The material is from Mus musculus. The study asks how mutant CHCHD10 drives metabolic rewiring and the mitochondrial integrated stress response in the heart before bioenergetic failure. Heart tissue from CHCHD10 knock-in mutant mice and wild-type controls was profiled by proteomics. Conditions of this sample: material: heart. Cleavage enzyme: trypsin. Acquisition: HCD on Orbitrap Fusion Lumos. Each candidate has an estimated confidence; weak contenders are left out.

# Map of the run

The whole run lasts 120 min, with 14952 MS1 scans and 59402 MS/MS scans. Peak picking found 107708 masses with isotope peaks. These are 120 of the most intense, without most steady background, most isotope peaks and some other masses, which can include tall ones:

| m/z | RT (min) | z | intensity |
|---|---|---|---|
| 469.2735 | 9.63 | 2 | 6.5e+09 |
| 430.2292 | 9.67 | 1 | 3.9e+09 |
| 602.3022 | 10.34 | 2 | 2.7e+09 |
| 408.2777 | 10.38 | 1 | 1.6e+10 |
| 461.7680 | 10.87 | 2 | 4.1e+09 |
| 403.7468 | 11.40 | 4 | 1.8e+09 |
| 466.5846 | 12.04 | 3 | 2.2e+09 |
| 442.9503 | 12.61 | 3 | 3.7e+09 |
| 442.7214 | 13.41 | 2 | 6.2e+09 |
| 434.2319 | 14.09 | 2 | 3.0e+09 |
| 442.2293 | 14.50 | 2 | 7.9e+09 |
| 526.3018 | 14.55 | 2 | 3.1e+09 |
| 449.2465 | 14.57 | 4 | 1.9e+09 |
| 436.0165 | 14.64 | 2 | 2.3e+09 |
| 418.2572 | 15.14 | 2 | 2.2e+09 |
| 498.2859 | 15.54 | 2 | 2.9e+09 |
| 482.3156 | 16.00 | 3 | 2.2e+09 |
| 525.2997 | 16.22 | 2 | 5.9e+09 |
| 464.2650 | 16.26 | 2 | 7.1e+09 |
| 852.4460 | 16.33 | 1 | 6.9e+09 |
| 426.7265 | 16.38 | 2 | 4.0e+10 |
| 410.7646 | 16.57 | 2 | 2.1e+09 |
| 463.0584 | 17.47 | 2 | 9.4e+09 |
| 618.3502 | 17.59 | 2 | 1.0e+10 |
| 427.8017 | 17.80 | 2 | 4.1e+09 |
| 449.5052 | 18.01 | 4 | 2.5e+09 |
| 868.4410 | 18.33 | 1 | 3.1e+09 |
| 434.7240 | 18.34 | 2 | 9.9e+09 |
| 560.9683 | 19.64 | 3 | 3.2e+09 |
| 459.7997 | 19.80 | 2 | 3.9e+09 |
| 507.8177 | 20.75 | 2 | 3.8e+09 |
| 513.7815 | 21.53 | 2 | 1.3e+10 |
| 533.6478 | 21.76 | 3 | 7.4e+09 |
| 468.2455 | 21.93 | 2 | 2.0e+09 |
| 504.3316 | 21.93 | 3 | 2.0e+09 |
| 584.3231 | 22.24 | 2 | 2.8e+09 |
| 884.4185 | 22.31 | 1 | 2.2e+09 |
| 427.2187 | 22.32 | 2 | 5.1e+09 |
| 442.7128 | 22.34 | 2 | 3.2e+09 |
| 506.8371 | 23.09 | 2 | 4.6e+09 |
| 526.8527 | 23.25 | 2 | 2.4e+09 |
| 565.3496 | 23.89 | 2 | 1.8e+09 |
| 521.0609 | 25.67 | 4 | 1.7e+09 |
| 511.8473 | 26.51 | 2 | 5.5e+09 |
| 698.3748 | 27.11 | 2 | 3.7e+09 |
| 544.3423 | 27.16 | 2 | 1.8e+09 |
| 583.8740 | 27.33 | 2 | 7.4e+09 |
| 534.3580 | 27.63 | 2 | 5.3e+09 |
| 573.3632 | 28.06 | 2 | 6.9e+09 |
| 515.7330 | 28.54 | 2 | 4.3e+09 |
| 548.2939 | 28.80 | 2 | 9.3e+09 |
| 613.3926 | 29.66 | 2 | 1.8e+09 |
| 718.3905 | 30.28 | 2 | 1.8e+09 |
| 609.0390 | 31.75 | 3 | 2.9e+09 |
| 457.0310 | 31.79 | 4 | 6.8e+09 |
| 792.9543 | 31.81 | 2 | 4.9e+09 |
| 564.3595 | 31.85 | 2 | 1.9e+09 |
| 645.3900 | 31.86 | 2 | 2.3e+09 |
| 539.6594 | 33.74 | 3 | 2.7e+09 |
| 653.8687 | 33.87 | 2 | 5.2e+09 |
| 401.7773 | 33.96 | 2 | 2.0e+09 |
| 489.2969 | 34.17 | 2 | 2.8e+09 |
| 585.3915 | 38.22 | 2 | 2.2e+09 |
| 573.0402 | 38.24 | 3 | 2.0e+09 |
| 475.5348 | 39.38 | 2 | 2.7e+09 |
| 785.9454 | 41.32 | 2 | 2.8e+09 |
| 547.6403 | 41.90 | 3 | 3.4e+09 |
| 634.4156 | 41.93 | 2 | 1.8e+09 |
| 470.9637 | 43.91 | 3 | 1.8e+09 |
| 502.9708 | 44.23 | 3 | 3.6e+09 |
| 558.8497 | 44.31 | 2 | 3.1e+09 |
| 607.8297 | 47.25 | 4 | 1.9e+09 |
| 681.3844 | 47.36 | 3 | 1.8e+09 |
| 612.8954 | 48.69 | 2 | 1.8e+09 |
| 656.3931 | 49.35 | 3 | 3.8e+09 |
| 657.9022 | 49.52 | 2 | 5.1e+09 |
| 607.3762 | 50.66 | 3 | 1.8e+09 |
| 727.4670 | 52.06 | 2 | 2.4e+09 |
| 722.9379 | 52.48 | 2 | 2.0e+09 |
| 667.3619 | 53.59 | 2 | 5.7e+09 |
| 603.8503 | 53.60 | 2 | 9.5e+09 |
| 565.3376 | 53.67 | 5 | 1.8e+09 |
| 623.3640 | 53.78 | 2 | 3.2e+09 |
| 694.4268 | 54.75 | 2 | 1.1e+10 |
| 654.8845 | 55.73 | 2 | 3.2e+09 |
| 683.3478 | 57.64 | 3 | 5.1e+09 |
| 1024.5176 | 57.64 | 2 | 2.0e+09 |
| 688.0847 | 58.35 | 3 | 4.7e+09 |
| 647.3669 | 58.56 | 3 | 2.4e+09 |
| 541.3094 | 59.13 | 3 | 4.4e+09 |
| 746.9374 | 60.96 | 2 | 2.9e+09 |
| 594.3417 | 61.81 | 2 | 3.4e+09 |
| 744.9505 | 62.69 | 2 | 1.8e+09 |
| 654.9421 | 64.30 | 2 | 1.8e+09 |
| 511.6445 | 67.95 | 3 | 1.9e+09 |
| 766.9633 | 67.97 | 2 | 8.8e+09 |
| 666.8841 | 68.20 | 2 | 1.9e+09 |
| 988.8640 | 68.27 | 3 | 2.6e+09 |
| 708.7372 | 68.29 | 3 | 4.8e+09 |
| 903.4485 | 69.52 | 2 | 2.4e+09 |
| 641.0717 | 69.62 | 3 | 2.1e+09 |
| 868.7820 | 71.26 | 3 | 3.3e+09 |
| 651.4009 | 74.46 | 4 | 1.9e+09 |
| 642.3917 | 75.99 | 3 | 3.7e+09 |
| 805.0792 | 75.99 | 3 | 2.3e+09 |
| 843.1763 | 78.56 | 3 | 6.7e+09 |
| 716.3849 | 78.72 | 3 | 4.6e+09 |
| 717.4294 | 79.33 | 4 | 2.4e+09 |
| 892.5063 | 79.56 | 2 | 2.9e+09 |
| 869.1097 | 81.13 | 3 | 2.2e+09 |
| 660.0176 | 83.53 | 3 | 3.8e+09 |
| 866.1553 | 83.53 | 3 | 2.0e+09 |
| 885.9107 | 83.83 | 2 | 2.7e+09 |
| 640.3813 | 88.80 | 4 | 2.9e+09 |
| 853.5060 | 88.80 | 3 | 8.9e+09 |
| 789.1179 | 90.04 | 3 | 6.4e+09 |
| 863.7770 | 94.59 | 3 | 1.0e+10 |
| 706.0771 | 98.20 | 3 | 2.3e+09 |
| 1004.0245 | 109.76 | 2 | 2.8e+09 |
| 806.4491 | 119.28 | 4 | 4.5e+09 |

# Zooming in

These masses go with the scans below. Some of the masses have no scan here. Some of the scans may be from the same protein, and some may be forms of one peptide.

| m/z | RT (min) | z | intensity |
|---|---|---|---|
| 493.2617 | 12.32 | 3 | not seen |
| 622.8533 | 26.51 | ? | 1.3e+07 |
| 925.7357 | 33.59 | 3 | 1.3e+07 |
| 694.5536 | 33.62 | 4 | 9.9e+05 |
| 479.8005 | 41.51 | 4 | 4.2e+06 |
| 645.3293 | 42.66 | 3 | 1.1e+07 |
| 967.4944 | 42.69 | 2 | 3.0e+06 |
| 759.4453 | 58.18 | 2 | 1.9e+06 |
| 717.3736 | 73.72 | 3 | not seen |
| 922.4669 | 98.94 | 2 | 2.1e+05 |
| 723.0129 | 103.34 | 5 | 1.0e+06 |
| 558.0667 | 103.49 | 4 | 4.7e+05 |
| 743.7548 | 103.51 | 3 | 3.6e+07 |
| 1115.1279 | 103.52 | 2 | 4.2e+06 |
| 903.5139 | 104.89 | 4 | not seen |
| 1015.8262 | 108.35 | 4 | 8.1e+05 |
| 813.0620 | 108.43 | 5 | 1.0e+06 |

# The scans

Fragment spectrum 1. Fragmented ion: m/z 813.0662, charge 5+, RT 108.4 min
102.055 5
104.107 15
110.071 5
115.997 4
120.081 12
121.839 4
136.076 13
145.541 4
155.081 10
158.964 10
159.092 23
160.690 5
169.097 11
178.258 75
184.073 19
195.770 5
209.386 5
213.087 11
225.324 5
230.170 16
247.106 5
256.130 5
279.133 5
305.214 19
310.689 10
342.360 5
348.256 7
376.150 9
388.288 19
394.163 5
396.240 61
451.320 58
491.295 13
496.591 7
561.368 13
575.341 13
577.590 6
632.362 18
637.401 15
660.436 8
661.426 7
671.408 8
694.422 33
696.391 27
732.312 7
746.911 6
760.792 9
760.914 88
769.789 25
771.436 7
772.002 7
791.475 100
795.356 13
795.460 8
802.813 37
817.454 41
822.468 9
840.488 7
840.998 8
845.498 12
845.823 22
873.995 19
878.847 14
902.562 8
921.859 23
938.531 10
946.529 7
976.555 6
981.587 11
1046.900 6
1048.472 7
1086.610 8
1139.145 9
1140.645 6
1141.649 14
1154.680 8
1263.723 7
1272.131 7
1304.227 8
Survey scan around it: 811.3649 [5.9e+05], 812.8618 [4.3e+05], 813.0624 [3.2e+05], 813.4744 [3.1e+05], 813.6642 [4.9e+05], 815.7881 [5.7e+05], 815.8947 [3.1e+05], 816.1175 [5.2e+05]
Fragment assignments:
y1	451.320
y2	637.401
y3	694.422
y4	791.475
y4^2	396.240
b5	981.587
b5^2	491.295
b7^2	575.341
b8	1263.723
b8^2	632.362
b9^2	696.391
b10^2	760.914
b11^2	817.454
b12^2	873.995
b14^3	769.789
b15^3	802.813
b16^3	845.823
b17^3	878.847
b18^3	921.859
y2-NH3^2	310.689
int(PG)	155.081
int(PA)	169.097
int(YET-H2O)	376.150
int(YET)	394.163
int(QK[+304.2071])	561.368
int(QK[+304.2071]V)	660.436
imm E	102.055
imm F	120.081
imm Y	136.076
imm W	159.092
whole tag	305.214
Suggested sequence: [+304.2071]-RIPYFPANQEILQK[+304.2071]VEVEYETLPGWK[+304.2071] selected as M+1
Match confidence: 0.95
Other contenders: -

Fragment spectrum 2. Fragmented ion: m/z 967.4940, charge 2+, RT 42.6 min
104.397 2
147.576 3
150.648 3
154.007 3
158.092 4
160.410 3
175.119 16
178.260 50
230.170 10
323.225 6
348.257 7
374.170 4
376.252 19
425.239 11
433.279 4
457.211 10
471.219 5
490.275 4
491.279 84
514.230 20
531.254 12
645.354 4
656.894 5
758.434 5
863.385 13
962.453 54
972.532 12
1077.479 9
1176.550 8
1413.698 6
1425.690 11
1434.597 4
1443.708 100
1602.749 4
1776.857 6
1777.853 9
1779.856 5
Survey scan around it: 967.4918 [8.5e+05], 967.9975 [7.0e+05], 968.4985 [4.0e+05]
Fragment assignments:
y1	175.119
y5	531.254
y9	863.385
y10	962.453
y11	1077.479
y12	1176.550
y15	1443.708
b1	376.252
b2	491.279
b4	645.354
b5	758.434
b7	972.532
y1-NH3	158.092
y5-NH3	514.230
y15-H2O	1425.690
a1	348.257
Suggested sequence: [+304.2071]-ADPGLVDVGTSSPGSDR
Match confidence: 0.99
Other contenders: -

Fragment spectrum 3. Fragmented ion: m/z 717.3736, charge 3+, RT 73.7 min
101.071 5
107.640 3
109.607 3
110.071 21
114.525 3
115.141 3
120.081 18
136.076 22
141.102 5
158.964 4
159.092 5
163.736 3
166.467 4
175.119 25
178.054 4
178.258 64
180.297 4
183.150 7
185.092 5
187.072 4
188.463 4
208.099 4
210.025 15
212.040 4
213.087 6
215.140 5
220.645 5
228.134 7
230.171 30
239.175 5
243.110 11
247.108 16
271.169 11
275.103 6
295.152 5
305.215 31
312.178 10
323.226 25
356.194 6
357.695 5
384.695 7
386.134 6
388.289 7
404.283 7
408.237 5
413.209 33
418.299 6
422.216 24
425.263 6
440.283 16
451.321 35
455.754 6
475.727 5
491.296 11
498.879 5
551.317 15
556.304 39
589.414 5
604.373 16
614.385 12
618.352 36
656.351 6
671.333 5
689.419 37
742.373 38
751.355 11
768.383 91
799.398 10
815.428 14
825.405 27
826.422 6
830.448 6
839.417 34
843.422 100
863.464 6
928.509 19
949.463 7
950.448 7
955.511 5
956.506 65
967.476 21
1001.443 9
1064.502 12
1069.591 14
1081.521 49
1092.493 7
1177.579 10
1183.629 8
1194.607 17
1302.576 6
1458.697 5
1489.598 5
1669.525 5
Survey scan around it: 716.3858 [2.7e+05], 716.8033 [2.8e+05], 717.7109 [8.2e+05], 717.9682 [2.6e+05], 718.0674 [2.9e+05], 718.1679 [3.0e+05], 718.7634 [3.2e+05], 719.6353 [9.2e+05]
Fragment assignments:
y1	175.119
y2	312.178
y3	425.263
y4	556.304
y5	671.333
y6	768.383
y6^2	384.695
y7	839.417
y8	967.476
y9	1081.521
y10	1194.607
b3	742.373
b4	843.422
b5	956.506
b6	1069.591
b7	1183.629
y2-NH3	295.152
y3-NH3	408.237
y6-NH3	751.355
y8-H2O	949.463
y8-NH3	950.448
y8-NH3^2	475.727
y9-NH3	1064.502
y10-NH3	1177.579
b4-H2O	825.405
a2	551.317
a4	815.428
a5	928.509
int(PD-CO)	185.092
int(PD)	213.087
int(TL)	215.140
int(LN)	228.134
int(NQ)	243.110
int(LNQ)	356.194
imm Q	101.071
imm H	110.071
imm Y	136.076
whole tag	305.215
Suggested sequence: [+304.2071]-Q[-17.0265]YYTLLNQAPDMLHR
Match confidence: 0.70
Other contenders: -

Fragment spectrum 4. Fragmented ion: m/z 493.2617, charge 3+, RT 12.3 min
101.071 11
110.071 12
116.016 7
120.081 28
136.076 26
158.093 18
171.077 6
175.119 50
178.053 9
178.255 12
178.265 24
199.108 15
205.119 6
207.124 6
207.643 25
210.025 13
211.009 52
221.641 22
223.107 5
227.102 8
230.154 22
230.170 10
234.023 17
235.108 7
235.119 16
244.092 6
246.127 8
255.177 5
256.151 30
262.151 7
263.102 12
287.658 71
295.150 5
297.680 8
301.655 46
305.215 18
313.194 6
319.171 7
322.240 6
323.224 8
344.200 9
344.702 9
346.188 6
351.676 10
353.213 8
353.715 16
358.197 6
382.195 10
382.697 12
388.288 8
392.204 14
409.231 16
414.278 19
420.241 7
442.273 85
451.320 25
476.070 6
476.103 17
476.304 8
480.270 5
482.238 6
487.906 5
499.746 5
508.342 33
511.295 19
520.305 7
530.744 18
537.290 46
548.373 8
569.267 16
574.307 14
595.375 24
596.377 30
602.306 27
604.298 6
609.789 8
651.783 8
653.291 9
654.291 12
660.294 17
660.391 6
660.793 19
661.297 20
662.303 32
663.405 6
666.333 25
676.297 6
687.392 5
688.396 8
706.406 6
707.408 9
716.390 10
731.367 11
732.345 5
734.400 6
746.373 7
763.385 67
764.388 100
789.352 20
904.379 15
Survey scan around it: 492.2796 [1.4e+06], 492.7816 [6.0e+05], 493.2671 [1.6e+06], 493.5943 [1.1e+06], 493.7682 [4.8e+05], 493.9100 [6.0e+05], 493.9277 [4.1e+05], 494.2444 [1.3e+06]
Fragment assignments:
y1	175.119
y3	409.231
y3^2	205.119
y4	480.270
y5	537.290
y6	666.333
y7	763.385
y7^2	382.195
b1	442.273
b1^2	221.641
b2	602.306
b2^2	301.655
b3^2	358.197
y1-NH3	158.093
y2-NH3	295.150
y3-NH3	392.204
a1	414.278
a2	574.307
a3	687.392
imm H	110.071
whole tag	305.215
Suggested sequence: [+304.2071]-HC[+57.0215]LPEGAPHR
Match confidence: 0.99
Other contenders: -

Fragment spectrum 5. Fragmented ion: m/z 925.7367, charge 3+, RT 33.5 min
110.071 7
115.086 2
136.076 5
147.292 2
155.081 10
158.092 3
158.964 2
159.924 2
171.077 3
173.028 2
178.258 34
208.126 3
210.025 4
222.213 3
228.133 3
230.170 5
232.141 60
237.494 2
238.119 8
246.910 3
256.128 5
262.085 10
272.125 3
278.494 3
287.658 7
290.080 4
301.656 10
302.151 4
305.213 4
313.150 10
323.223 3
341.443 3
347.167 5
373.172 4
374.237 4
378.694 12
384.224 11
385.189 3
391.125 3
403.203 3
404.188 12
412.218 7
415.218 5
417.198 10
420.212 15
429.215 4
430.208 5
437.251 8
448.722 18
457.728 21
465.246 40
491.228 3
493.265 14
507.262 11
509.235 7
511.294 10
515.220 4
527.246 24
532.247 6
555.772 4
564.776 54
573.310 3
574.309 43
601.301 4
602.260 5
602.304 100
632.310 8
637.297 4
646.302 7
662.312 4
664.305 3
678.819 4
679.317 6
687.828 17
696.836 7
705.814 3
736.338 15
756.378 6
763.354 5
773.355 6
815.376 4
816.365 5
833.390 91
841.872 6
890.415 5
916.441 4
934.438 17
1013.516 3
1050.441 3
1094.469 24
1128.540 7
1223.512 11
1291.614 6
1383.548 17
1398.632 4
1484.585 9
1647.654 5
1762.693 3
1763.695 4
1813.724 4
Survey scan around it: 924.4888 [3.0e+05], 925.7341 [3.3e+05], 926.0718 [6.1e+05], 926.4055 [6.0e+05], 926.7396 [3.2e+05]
Fragment assignments:
y2	232.141
y3	347.167
y4	404.188
y5	532.247
y6	679.317
y7	736.338
y8	833.390
y8^2	417.198
y9	934.438
y10	1094.469
y11	1223.512
y12	1383.548
y13	1484.585
y14	1647.654
y15	1762.693
b1	465.246
b2	602.304
b2^2	301.656
b4	756.378
b4^2	378.694
b5^2	429.215
b6^2	457.728
b7	1013.516
b7^2	507.262
b8	1128.540
b8^2	564.776
b9	1291.614
b9^2	646.302
b10^2	696.836
y1-NH3	158.092
y5-NH3	515.220
y8-H2O	815.376
y8-NH3	816.365
b5-H2O^2	420.212
b6-H2O^2	448.722
b8-H2O^2	555.772
b9-H2O^2	637.297
b10-H2O^2	687.828
a1	437.251
a2	574.309
int(PG)	155.081
int(PGT-H2O)	238.119
int(PGT)	256.128
int(TC[+57.0215])	262.085
int(GVD)	272.125
int(C[+57.0215]E)	290.080
int(PGF)	302.151
int(PGTG)	313.150
int(TGVD)	373.172
int(TC[+57.0215]E)	391.125
int(PGTGV)	412.218
int(PGFQ)	430.208
int(PGTGVD)	527.246
int(PGFQGD)	602.260
imm H	110.071
imm Y	136.076
whole tag	305.213
y15 isotope	1763.695
Suggested sequence: [+304.2071]-C[+57.0215]HPGTGVDYTC[+57.0215]EC[+57.0215]TPGFQGDGR
Match confidence: 0.99
Other contenders: -

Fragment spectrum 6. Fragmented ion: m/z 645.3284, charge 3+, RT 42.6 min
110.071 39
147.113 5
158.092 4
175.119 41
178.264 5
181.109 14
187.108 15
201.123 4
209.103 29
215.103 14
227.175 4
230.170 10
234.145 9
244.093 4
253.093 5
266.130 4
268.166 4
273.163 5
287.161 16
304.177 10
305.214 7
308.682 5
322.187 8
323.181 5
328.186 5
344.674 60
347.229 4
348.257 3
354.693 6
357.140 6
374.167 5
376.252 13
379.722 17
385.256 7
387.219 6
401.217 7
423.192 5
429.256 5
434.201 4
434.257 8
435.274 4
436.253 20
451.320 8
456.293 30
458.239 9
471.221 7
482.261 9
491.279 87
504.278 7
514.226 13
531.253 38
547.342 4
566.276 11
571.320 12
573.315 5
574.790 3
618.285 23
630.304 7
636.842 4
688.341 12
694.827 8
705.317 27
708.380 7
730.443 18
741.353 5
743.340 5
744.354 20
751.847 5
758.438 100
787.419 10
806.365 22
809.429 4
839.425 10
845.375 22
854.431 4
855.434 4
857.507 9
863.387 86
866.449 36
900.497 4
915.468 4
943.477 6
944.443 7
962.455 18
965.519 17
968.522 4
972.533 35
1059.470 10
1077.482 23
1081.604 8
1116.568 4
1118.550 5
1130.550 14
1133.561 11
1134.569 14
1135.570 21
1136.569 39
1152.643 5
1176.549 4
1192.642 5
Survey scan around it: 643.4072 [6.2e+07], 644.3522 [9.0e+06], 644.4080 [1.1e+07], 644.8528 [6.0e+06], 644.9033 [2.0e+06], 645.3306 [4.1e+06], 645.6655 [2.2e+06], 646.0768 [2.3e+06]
Same neutral mass as scan 2, at another charge and at about the same time. Recurring here: that scan's b5, b7, y1, y5, y9, y10, y11 and y12.
Fragment assignments:
y1	175.119
y4	434.201
y5	531.253
y5^2	266.130
y6	618.285
y7	705.317
y8	806.365
y9	863.387
y10	962.455
y11	1077.482
y12	1176.549
b1	376.252
b2	491.279
b5	758.438
b6	857.507
b7	972.533
y1-NH3	158.092
y5-NH3	514.226
y9-H2O	845.375
y9-H2O^2	423.192
y10-H2O	944.443
y11-H2O	1059.470
a1	348.257
a5	730.443
int(VD-CO)	187.108
int(VD)	215.103
int(PGL)	268.166
int(LVD)	328.186
int(PGSD)	357.140
int(PGLVD)	482.261
whole tag	305.214
Suggested sequence: [+304.2071]-ADPGLVDVGTSSPGSDR
Match confidence: 0.90
Other contenders: -

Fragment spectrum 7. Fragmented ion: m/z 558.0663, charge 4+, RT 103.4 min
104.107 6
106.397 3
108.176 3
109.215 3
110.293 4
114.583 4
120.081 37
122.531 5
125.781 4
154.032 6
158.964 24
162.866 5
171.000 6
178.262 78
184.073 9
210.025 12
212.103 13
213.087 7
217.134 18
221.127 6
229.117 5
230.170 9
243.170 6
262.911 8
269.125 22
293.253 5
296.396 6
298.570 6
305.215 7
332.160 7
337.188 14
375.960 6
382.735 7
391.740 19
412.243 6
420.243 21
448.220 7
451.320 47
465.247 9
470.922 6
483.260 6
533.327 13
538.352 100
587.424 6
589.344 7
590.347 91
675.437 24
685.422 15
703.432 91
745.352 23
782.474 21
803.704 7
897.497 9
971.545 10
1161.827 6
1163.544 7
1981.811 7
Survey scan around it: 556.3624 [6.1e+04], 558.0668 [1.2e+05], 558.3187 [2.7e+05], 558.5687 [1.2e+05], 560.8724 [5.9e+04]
Fragment assignments:
y1	451.320
y2	538.352
y3	685.422
y4	782.474
y4^2	391.740
y5	897.497
b1	420.243
b2	533.327
b3	590.347
b4	703.432
b7	971.545
y4-H2O^2	382.735
a4	675.437
int(PN)	212.103
int(DP)	213.087
int(PNG)	269.125
int(PFS)	332.160
int(PNGLT)	483.260
imm F	120.081
whole tag	305.215
Suggested sequence: [+304.2071]-DIGLPNGLTFDPFSK[+304.2071]
Match confidence: 0.99
Other contenders: -

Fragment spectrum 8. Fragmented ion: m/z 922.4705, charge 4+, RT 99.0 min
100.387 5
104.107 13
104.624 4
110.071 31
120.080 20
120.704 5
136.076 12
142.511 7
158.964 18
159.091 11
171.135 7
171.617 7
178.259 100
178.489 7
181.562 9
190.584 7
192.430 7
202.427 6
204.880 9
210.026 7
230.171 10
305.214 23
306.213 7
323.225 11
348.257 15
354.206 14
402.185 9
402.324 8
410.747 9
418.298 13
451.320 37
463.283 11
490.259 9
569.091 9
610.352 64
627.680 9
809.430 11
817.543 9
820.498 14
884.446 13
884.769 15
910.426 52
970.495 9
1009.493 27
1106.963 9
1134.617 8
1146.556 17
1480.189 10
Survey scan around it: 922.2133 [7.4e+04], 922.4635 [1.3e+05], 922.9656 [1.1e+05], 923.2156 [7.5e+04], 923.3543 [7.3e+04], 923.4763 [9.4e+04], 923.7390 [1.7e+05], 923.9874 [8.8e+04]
Fragment assignments:
y4	490.259
y8	910.426
y9	1009.493
y10	1146.556
b2	463.283
b3	610.352
b5	820.498
b16^2	970.495
imm H	110.071
imm F	120.080
imm Y	136.076
imm W	159.091
whole tag	305.214
Suggested sequence: [+304.2071]-TGFPLSGSSFTPTHAFLATWEHVGAYEEVSR selected as M+1
Match confidence: 0.90
Other contenders: -

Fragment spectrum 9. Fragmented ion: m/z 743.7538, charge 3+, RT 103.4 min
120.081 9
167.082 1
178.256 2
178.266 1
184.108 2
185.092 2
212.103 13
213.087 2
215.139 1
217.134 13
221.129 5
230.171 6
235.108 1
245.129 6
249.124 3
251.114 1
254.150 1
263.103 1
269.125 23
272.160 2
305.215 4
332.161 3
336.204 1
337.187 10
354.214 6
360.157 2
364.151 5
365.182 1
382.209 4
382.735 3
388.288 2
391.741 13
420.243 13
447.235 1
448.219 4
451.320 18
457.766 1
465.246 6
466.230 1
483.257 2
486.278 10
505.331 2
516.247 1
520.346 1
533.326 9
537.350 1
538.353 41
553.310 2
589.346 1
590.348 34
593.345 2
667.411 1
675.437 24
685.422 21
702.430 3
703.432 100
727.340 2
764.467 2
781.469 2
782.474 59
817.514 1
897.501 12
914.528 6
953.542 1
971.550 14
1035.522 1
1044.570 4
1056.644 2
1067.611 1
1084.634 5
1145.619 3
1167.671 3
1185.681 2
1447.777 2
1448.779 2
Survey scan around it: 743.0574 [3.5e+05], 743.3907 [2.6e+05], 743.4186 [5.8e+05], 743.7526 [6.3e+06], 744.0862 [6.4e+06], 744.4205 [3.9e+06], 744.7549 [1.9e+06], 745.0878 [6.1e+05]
The same neutral mass as scan 7, at another charge and at about the same time. The peaks in common include that scan's b4, b7, y1, y2, y3, y4, y4^2 and y5.
Fragment assignments:
y1	451.320
y2	538.353
y3	685.422
y4	782.474
y4^2	391.741
y5	897.501
y6	1044.570
y7	1145.619
b1	420.243
b2	533.326
b3	590.348
b4	703.432
b6	914.528
b7	971.550
b8	1084.634
b9	1185.681
b11	1447.777
y2-H2O	520.346
y3-H2O	667.411
y4-H2O	764.467
y4-H2O^2	382.735
b7-H2O	953.542
b8-NH3	1067.611
b9-H2O	1167.671
a2	505.331
a4	675.437
a8	1056.644
int(PN-CO)	184.108
int(DP-CO)	185.092
int(PN)	212.103
int(DP)	213.087
int(LT)	215.139
int(PF-CO)	217.134
int(TF-CO)	221.129
int(FS)	235.108
int(PF)	245.129
int(TF)	249.124
int(GLT-H2O)	254.150
int(FD)	263.103
int(PNG)	269.125
int(GLT)	272.160
int(PFS)	332.161
int(FDP)	360.157
int(TFD)	364.151
int(GLPN)	382.209
int(PNGLT)	483.257
imm F	120.081
whole tag	305.215
b11 isotope	1448.779
Suggested sequence: [+304.2071]-DIGLPNGLTFDPFSK[+304.2071]
Match confidence: 0.99
Other contenders: -

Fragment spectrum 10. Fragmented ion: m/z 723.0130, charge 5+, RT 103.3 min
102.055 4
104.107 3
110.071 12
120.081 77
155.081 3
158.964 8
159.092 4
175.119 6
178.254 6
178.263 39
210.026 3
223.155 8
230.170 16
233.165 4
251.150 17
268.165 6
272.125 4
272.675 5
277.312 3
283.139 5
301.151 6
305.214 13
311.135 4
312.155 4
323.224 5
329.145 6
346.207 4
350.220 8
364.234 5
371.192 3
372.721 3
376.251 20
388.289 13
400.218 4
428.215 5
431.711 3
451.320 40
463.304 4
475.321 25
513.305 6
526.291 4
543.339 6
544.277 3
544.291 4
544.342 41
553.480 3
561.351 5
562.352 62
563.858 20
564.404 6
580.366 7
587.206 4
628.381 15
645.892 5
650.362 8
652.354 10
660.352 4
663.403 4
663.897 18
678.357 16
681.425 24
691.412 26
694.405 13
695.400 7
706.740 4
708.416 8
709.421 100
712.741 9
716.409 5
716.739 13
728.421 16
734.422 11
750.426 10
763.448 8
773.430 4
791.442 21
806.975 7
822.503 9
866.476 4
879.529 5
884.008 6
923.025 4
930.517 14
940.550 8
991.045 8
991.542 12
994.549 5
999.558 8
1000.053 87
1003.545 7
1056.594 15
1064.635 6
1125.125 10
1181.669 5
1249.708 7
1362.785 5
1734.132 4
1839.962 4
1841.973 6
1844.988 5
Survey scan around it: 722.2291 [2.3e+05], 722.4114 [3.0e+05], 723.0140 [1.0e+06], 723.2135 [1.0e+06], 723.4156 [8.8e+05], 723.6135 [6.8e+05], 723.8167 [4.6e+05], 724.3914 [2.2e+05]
Fragment assignments:
y1	451.320
y2	580.366
y3	694.405
y4^2	563.858
y5^2	628.381
y6^2	663.897
y7^2	728.421
y9^2	866.476
y10^2	923.025
y12^2	1000.053
y13^2	1056.594
y14^2	1125.125
y15^2	1181.669
y20^3	930.517
b1	376.251
b2	475.321
b3	562.352
b4	709.421
b5	822.503
b6	879.529
b7	994.549
b10	1249.708
b11	1362.785
b12^2	750.426
b13^2	806.975
b15^2	884.008
b16^2	940.550
y12-H2O^2	991.045
y12-NH3^2	991.542
b3-H2O	544.342
b4-H2O	691.412
a4	681.425
int(PG)	155.081
int(IH-CO)	223.155
int(IH)	251.150
int(LPG)	268.165
int(N[+0.9840]GV)	272.125
int(GN[+0.9840]GV)	329.145
int(VIH)	350.220
int(IHL)	364.234
int(N[+0.9840]GVV)	371.192
int(VIHL)	463.304
int(PGLFE)	544.277
imm E	102.055
imm H	110.071
imm F	120.081
whole tag	305.214
Suggested sequence: [+304.2071]-AVSFIGN[+0.9840]GVVIHLPGLFEEAEK[+304.2071]NEK[+304.2071]
Match confidence: 0.99
Other contenders: -

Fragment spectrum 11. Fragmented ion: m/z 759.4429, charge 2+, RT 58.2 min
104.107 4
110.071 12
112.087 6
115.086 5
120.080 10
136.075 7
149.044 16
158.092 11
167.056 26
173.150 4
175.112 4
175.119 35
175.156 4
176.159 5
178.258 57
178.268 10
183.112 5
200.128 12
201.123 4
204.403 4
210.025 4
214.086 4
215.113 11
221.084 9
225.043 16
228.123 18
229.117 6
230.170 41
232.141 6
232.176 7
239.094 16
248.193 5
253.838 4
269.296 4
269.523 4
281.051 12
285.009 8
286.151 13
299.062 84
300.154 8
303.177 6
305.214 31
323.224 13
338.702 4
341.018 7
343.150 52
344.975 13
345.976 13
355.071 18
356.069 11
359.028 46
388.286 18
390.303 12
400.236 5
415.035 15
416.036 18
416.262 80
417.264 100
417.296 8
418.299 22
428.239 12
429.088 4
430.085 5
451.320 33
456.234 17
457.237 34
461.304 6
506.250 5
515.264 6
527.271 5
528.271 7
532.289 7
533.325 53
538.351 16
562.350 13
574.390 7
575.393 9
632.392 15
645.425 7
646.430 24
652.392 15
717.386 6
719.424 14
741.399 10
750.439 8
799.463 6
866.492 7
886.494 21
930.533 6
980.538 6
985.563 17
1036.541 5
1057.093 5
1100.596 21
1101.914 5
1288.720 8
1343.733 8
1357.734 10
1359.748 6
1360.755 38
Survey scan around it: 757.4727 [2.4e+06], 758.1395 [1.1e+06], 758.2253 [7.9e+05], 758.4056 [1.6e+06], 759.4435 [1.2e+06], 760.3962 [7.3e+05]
Fragment assignments:
y1	451.320
y2	538.351
y3	652.392
y4	799.463
y4^2	400.236
y5	886.494
y6	985.563
y7	1100.596
b1	418.299
b2	533.325
b3	632.392
b4	719.424
b5	866.492
b6	980.538
a1	390.303
parent-H2O^2	750.439
imm F	120.080
whole tag	305.214
Suggested sequence: [+304.2071]-IDVSFNSK[+304.2071]
Match confidence: 0.99
Other contenders: -

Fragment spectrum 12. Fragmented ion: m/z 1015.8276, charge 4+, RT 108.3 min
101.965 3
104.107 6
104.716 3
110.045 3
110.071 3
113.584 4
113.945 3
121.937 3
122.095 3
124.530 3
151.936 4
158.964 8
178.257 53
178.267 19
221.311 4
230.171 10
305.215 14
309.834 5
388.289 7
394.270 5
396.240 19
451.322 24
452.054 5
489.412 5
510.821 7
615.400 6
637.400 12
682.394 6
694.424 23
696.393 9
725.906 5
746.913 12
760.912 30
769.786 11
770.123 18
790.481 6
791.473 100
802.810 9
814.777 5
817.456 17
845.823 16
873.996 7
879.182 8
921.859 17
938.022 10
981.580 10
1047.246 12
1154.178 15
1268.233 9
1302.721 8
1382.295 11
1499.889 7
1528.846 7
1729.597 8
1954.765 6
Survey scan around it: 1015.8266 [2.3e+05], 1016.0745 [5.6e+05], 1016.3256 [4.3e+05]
Fragment assignments:
y1	451.322
y2	637.400
y3	694.424
y4	791.473
y4^2	396.240
b5	981.580
b9^2	696.393
b10^2	760.912
b11^2	817.456
b12^2	873.996
b13^2	938.022
b14^2	1154.178
b14^3	769.786
b15^3	802.810
b16^2	1268.233
b16^3	845.823
b18^2	1382.295
b18^3	921.859
whole tag	305.215
b14^3 isotope	770.123
Suggested sequence: [+304.2071]-RIPYFPANQEILQK[+304.2071]VEVEYETLPGWK[+304.2071]
Match confidence: 0.99
Other contenders: -

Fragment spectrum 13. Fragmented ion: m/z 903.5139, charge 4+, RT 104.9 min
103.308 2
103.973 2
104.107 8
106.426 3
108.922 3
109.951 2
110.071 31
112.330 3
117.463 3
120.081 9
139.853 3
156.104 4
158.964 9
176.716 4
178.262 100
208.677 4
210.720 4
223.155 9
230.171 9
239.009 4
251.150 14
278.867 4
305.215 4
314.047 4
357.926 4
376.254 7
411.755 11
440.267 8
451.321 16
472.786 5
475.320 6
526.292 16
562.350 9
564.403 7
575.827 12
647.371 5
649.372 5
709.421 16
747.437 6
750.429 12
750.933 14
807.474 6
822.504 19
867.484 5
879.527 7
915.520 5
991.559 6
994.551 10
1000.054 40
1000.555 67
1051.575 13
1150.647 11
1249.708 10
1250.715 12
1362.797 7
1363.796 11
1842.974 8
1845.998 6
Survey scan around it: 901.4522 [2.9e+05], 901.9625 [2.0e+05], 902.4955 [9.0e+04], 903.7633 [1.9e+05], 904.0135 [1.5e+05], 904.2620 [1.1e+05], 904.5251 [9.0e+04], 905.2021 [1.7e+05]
The same neutral mass as scan 10, at another charge, but 2 min later. The peaks in common include scan 10's b5, b6, b7, b10, b11, b12^2, y1 and y12^2.
Fragment assignments:
y1	451.321
y12^2	1000.054
b1	376.254
b2	475.320
b3	562.350
b4	709.421
b5	822.504
b6	879.527
b7	994.551
b8	1051.575
b9	1150.647
b10	1249.708
b11	1362.797
b12^2	750.429
int(AEK[+304.2071]N)	747.437
imm H	110.071
imm F	120.081
whole tag	305.215
b12^2 isotope	750.933
y12^2 isotope	1000.555
b10 isotope	1250.715
b11 isotope	1363.796
Suggested sequence: [+304.2071]-AVSFIGN[+0.9840]GVVIHLPGLFEEAEK[+304.2071]NEK[+304.2071]
Match confidence: 0.99
Other contenders: -

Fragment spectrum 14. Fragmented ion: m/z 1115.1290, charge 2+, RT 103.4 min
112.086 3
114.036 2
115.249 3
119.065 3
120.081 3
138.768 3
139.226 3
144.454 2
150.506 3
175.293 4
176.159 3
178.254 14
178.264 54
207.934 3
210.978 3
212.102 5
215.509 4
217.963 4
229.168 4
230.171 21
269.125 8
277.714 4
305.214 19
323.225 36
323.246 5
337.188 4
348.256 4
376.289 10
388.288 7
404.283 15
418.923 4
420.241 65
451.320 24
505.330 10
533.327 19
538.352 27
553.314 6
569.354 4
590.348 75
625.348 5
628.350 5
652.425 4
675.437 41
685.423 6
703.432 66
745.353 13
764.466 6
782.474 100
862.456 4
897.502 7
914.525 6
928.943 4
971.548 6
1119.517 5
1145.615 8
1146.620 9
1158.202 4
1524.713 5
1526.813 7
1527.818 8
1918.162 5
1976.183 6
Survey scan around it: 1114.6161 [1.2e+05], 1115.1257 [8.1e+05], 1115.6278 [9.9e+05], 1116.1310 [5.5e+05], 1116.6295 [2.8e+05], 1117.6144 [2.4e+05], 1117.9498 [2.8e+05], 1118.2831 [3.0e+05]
Same neutral mass as scan 9, at another charge and at about the same time. The peaks in common include scan 9's b6, b7, y1, y2, y3, y4, y5 and y7.
Fragment assignments:
y1	451.320
y2	538.352
y3	685.423
y4	782.474
y5	897.502
y7	1145.615
y11	1526.813
b1	420.241
b2	533.327
b3	590.348
b4	703.432
b6	914.525
b7	971.548
y4-H2O	764.466
a2	505.330
a4	675.437
int(PN)	212.102
int(PNG)	269.125
imm F	120.081
whole tag	305.214
y7 isotope	1146.620
y11 isotope	1527.818
Suggested sequence: [+304.2071]-DIGLPNGLTFDPFSK[+304.2071]
Match confidence: 0.99
Other contenders: -

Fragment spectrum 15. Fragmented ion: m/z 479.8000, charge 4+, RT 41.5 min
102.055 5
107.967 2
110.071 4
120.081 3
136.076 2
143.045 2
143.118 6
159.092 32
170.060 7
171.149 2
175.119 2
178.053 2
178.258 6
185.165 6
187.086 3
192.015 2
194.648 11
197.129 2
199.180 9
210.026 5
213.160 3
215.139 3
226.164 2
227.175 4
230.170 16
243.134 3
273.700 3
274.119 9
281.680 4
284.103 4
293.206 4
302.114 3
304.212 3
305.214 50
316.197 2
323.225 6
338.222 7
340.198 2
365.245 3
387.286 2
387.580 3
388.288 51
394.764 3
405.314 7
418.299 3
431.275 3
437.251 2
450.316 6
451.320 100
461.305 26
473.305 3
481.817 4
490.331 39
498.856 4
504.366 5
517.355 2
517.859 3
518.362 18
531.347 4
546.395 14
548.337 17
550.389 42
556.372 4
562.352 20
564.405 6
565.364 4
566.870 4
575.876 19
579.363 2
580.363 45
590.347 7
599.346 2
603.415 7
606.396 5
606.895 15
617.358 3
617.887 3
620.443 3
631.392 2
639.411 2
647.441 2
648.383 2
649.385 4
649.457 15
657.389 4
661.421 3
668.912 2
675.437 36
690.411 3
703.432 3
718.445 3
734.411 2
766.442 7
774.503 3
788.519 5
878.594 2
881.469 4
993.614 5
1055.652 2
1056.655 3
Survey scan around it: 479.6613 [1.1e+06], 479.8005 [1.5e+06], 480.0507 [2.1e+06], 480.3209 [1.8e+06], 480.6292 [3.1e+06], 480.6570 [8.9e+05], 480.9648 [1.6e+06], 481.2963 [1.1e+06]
Fragment assignments:
y1	451.320
y1^2	226.164
y2	580.363
y3	766.442
y4	881.469
y5^2	657.389
b2	490.331
b3	603.415
b4^2	518.362
b5^2	575.876
b6^2	668.912
y2-H2O	562.352
y2-H2O^2	281.680
y5-H2O^2	648.383
b2-NH3	473.305
b3-H2O^2	293.206
b5-H2O^2	566.870
a1	405.314
int(LK[+304.2071]D)	661.421
int(GLK[+304.2071]D)	718.445
int(K[+304.2071]DW)	734.411
imm E	102.055
imm W	159.092
whole tag	305.214
Suggested sequence: K[+304.2071]GLK[+304.2071]DWEK[+304.2071]
Match confidence: 0.85
Other contenders: [+304.2071]-KGLK[+304.2071]DWEK[+304.2071] 0.05
Localization is not certain.

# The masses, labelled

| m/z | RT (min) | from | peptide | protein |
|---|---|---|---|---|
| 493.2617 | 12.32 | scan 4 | [+304.2071]-HC[+57.0215]LPEGAPHR | Nid2 |
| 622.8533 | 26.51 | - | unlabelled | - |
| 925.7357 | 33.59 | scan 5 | [+304.2071]-C[+57.0215]HPGTGVDYTC[+57.0215]EC[+57.0215]TPGFQGDGR | Nid2 |
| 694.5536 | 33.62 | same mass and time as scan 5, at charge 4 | [+304.2071]-C[+57.0215]HPGTGVDYTC[+57.0215]EC[+57.0215]TPGFQGDGR | Nid2 |
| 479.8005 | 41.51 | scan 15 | K[+304.2071]GLK[+304.2071]DWEK[+304.2071] (site uncertain) | Adss1 |
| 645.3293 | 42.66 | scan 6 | [+304.2071]-ADPGLVDVGTSSPGSDR | Nid2 |
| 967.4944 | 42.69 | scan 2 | [+304.2071]-ADPGLVDVGTSSPGSDR | Nid2 |
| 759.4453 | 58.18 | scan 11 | [+304.2071]-IDVSFNSK[+304.2071] | Nid2 |
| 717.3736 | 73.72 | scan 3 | [+304.2071]-Q[-17.0265]YYTLLNQAPDMLHR (uncertain) | G3bp1, if the peptide is right |
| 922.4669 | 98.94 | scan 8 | [+304.2071]-TGFPLSGSSFTPTHAFLATWEHVGAYEEVSR selected as M+1 | Nid2 |
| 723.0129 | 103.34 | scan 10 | [+304.2071]-AVSFIGN[+0.9840]GVVIHLPGLFEEAEK[+304.2071]NEK[+304.2071] | Adss1 |
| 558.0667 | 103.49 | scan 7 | [+304.2071]-DIGLPNGLTFDPFSK[+304.2071] | Nid2 |
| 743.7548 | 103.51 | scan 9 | [+304.2071]-DIGLPNGLTFDPFSK[+304.2071] | Nid2 |
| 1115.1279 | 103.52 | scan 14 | [+304.2071]-DIGLPNGLTFDPFSK[+304.2071] | Nid2 |
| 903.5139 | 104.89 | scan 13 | [+304.2071]-AVSFIGN[+0.9840]GVVIHLPGLFEEAEK[+304.2071]NEK[+304.2071] | Adss1 |
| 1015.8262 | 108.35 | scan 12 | [+304.2071]-RIPYFPANQEILQK[+304.2071]VEVEYETLPGWK[+304.2071] | Adss1 |
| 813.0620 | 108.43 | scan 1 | [+304.2071]-RIPYFPANQEILQK[+304.2071]VEVEYETLPGWK[+304.2071] selected as M+1 | Adss1 |

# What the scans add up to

- Scans 1, 10, 12, 13 and 15: 3 peptides of Adenylosuccinate synthetase isozyme 1 (Adss1, P28650). These scans cover residues 94-126 and 385-410 of its 457 residues.
- Scans 2, 4, 5, 6, 7, 8, 9, 11 and 14: 6 peptides of Nidogen-2 (Nid2, O88322). These scans cover residues 142-172, 342-366, 545-554, 799-820 and 1300-1314 of its 1403 residues.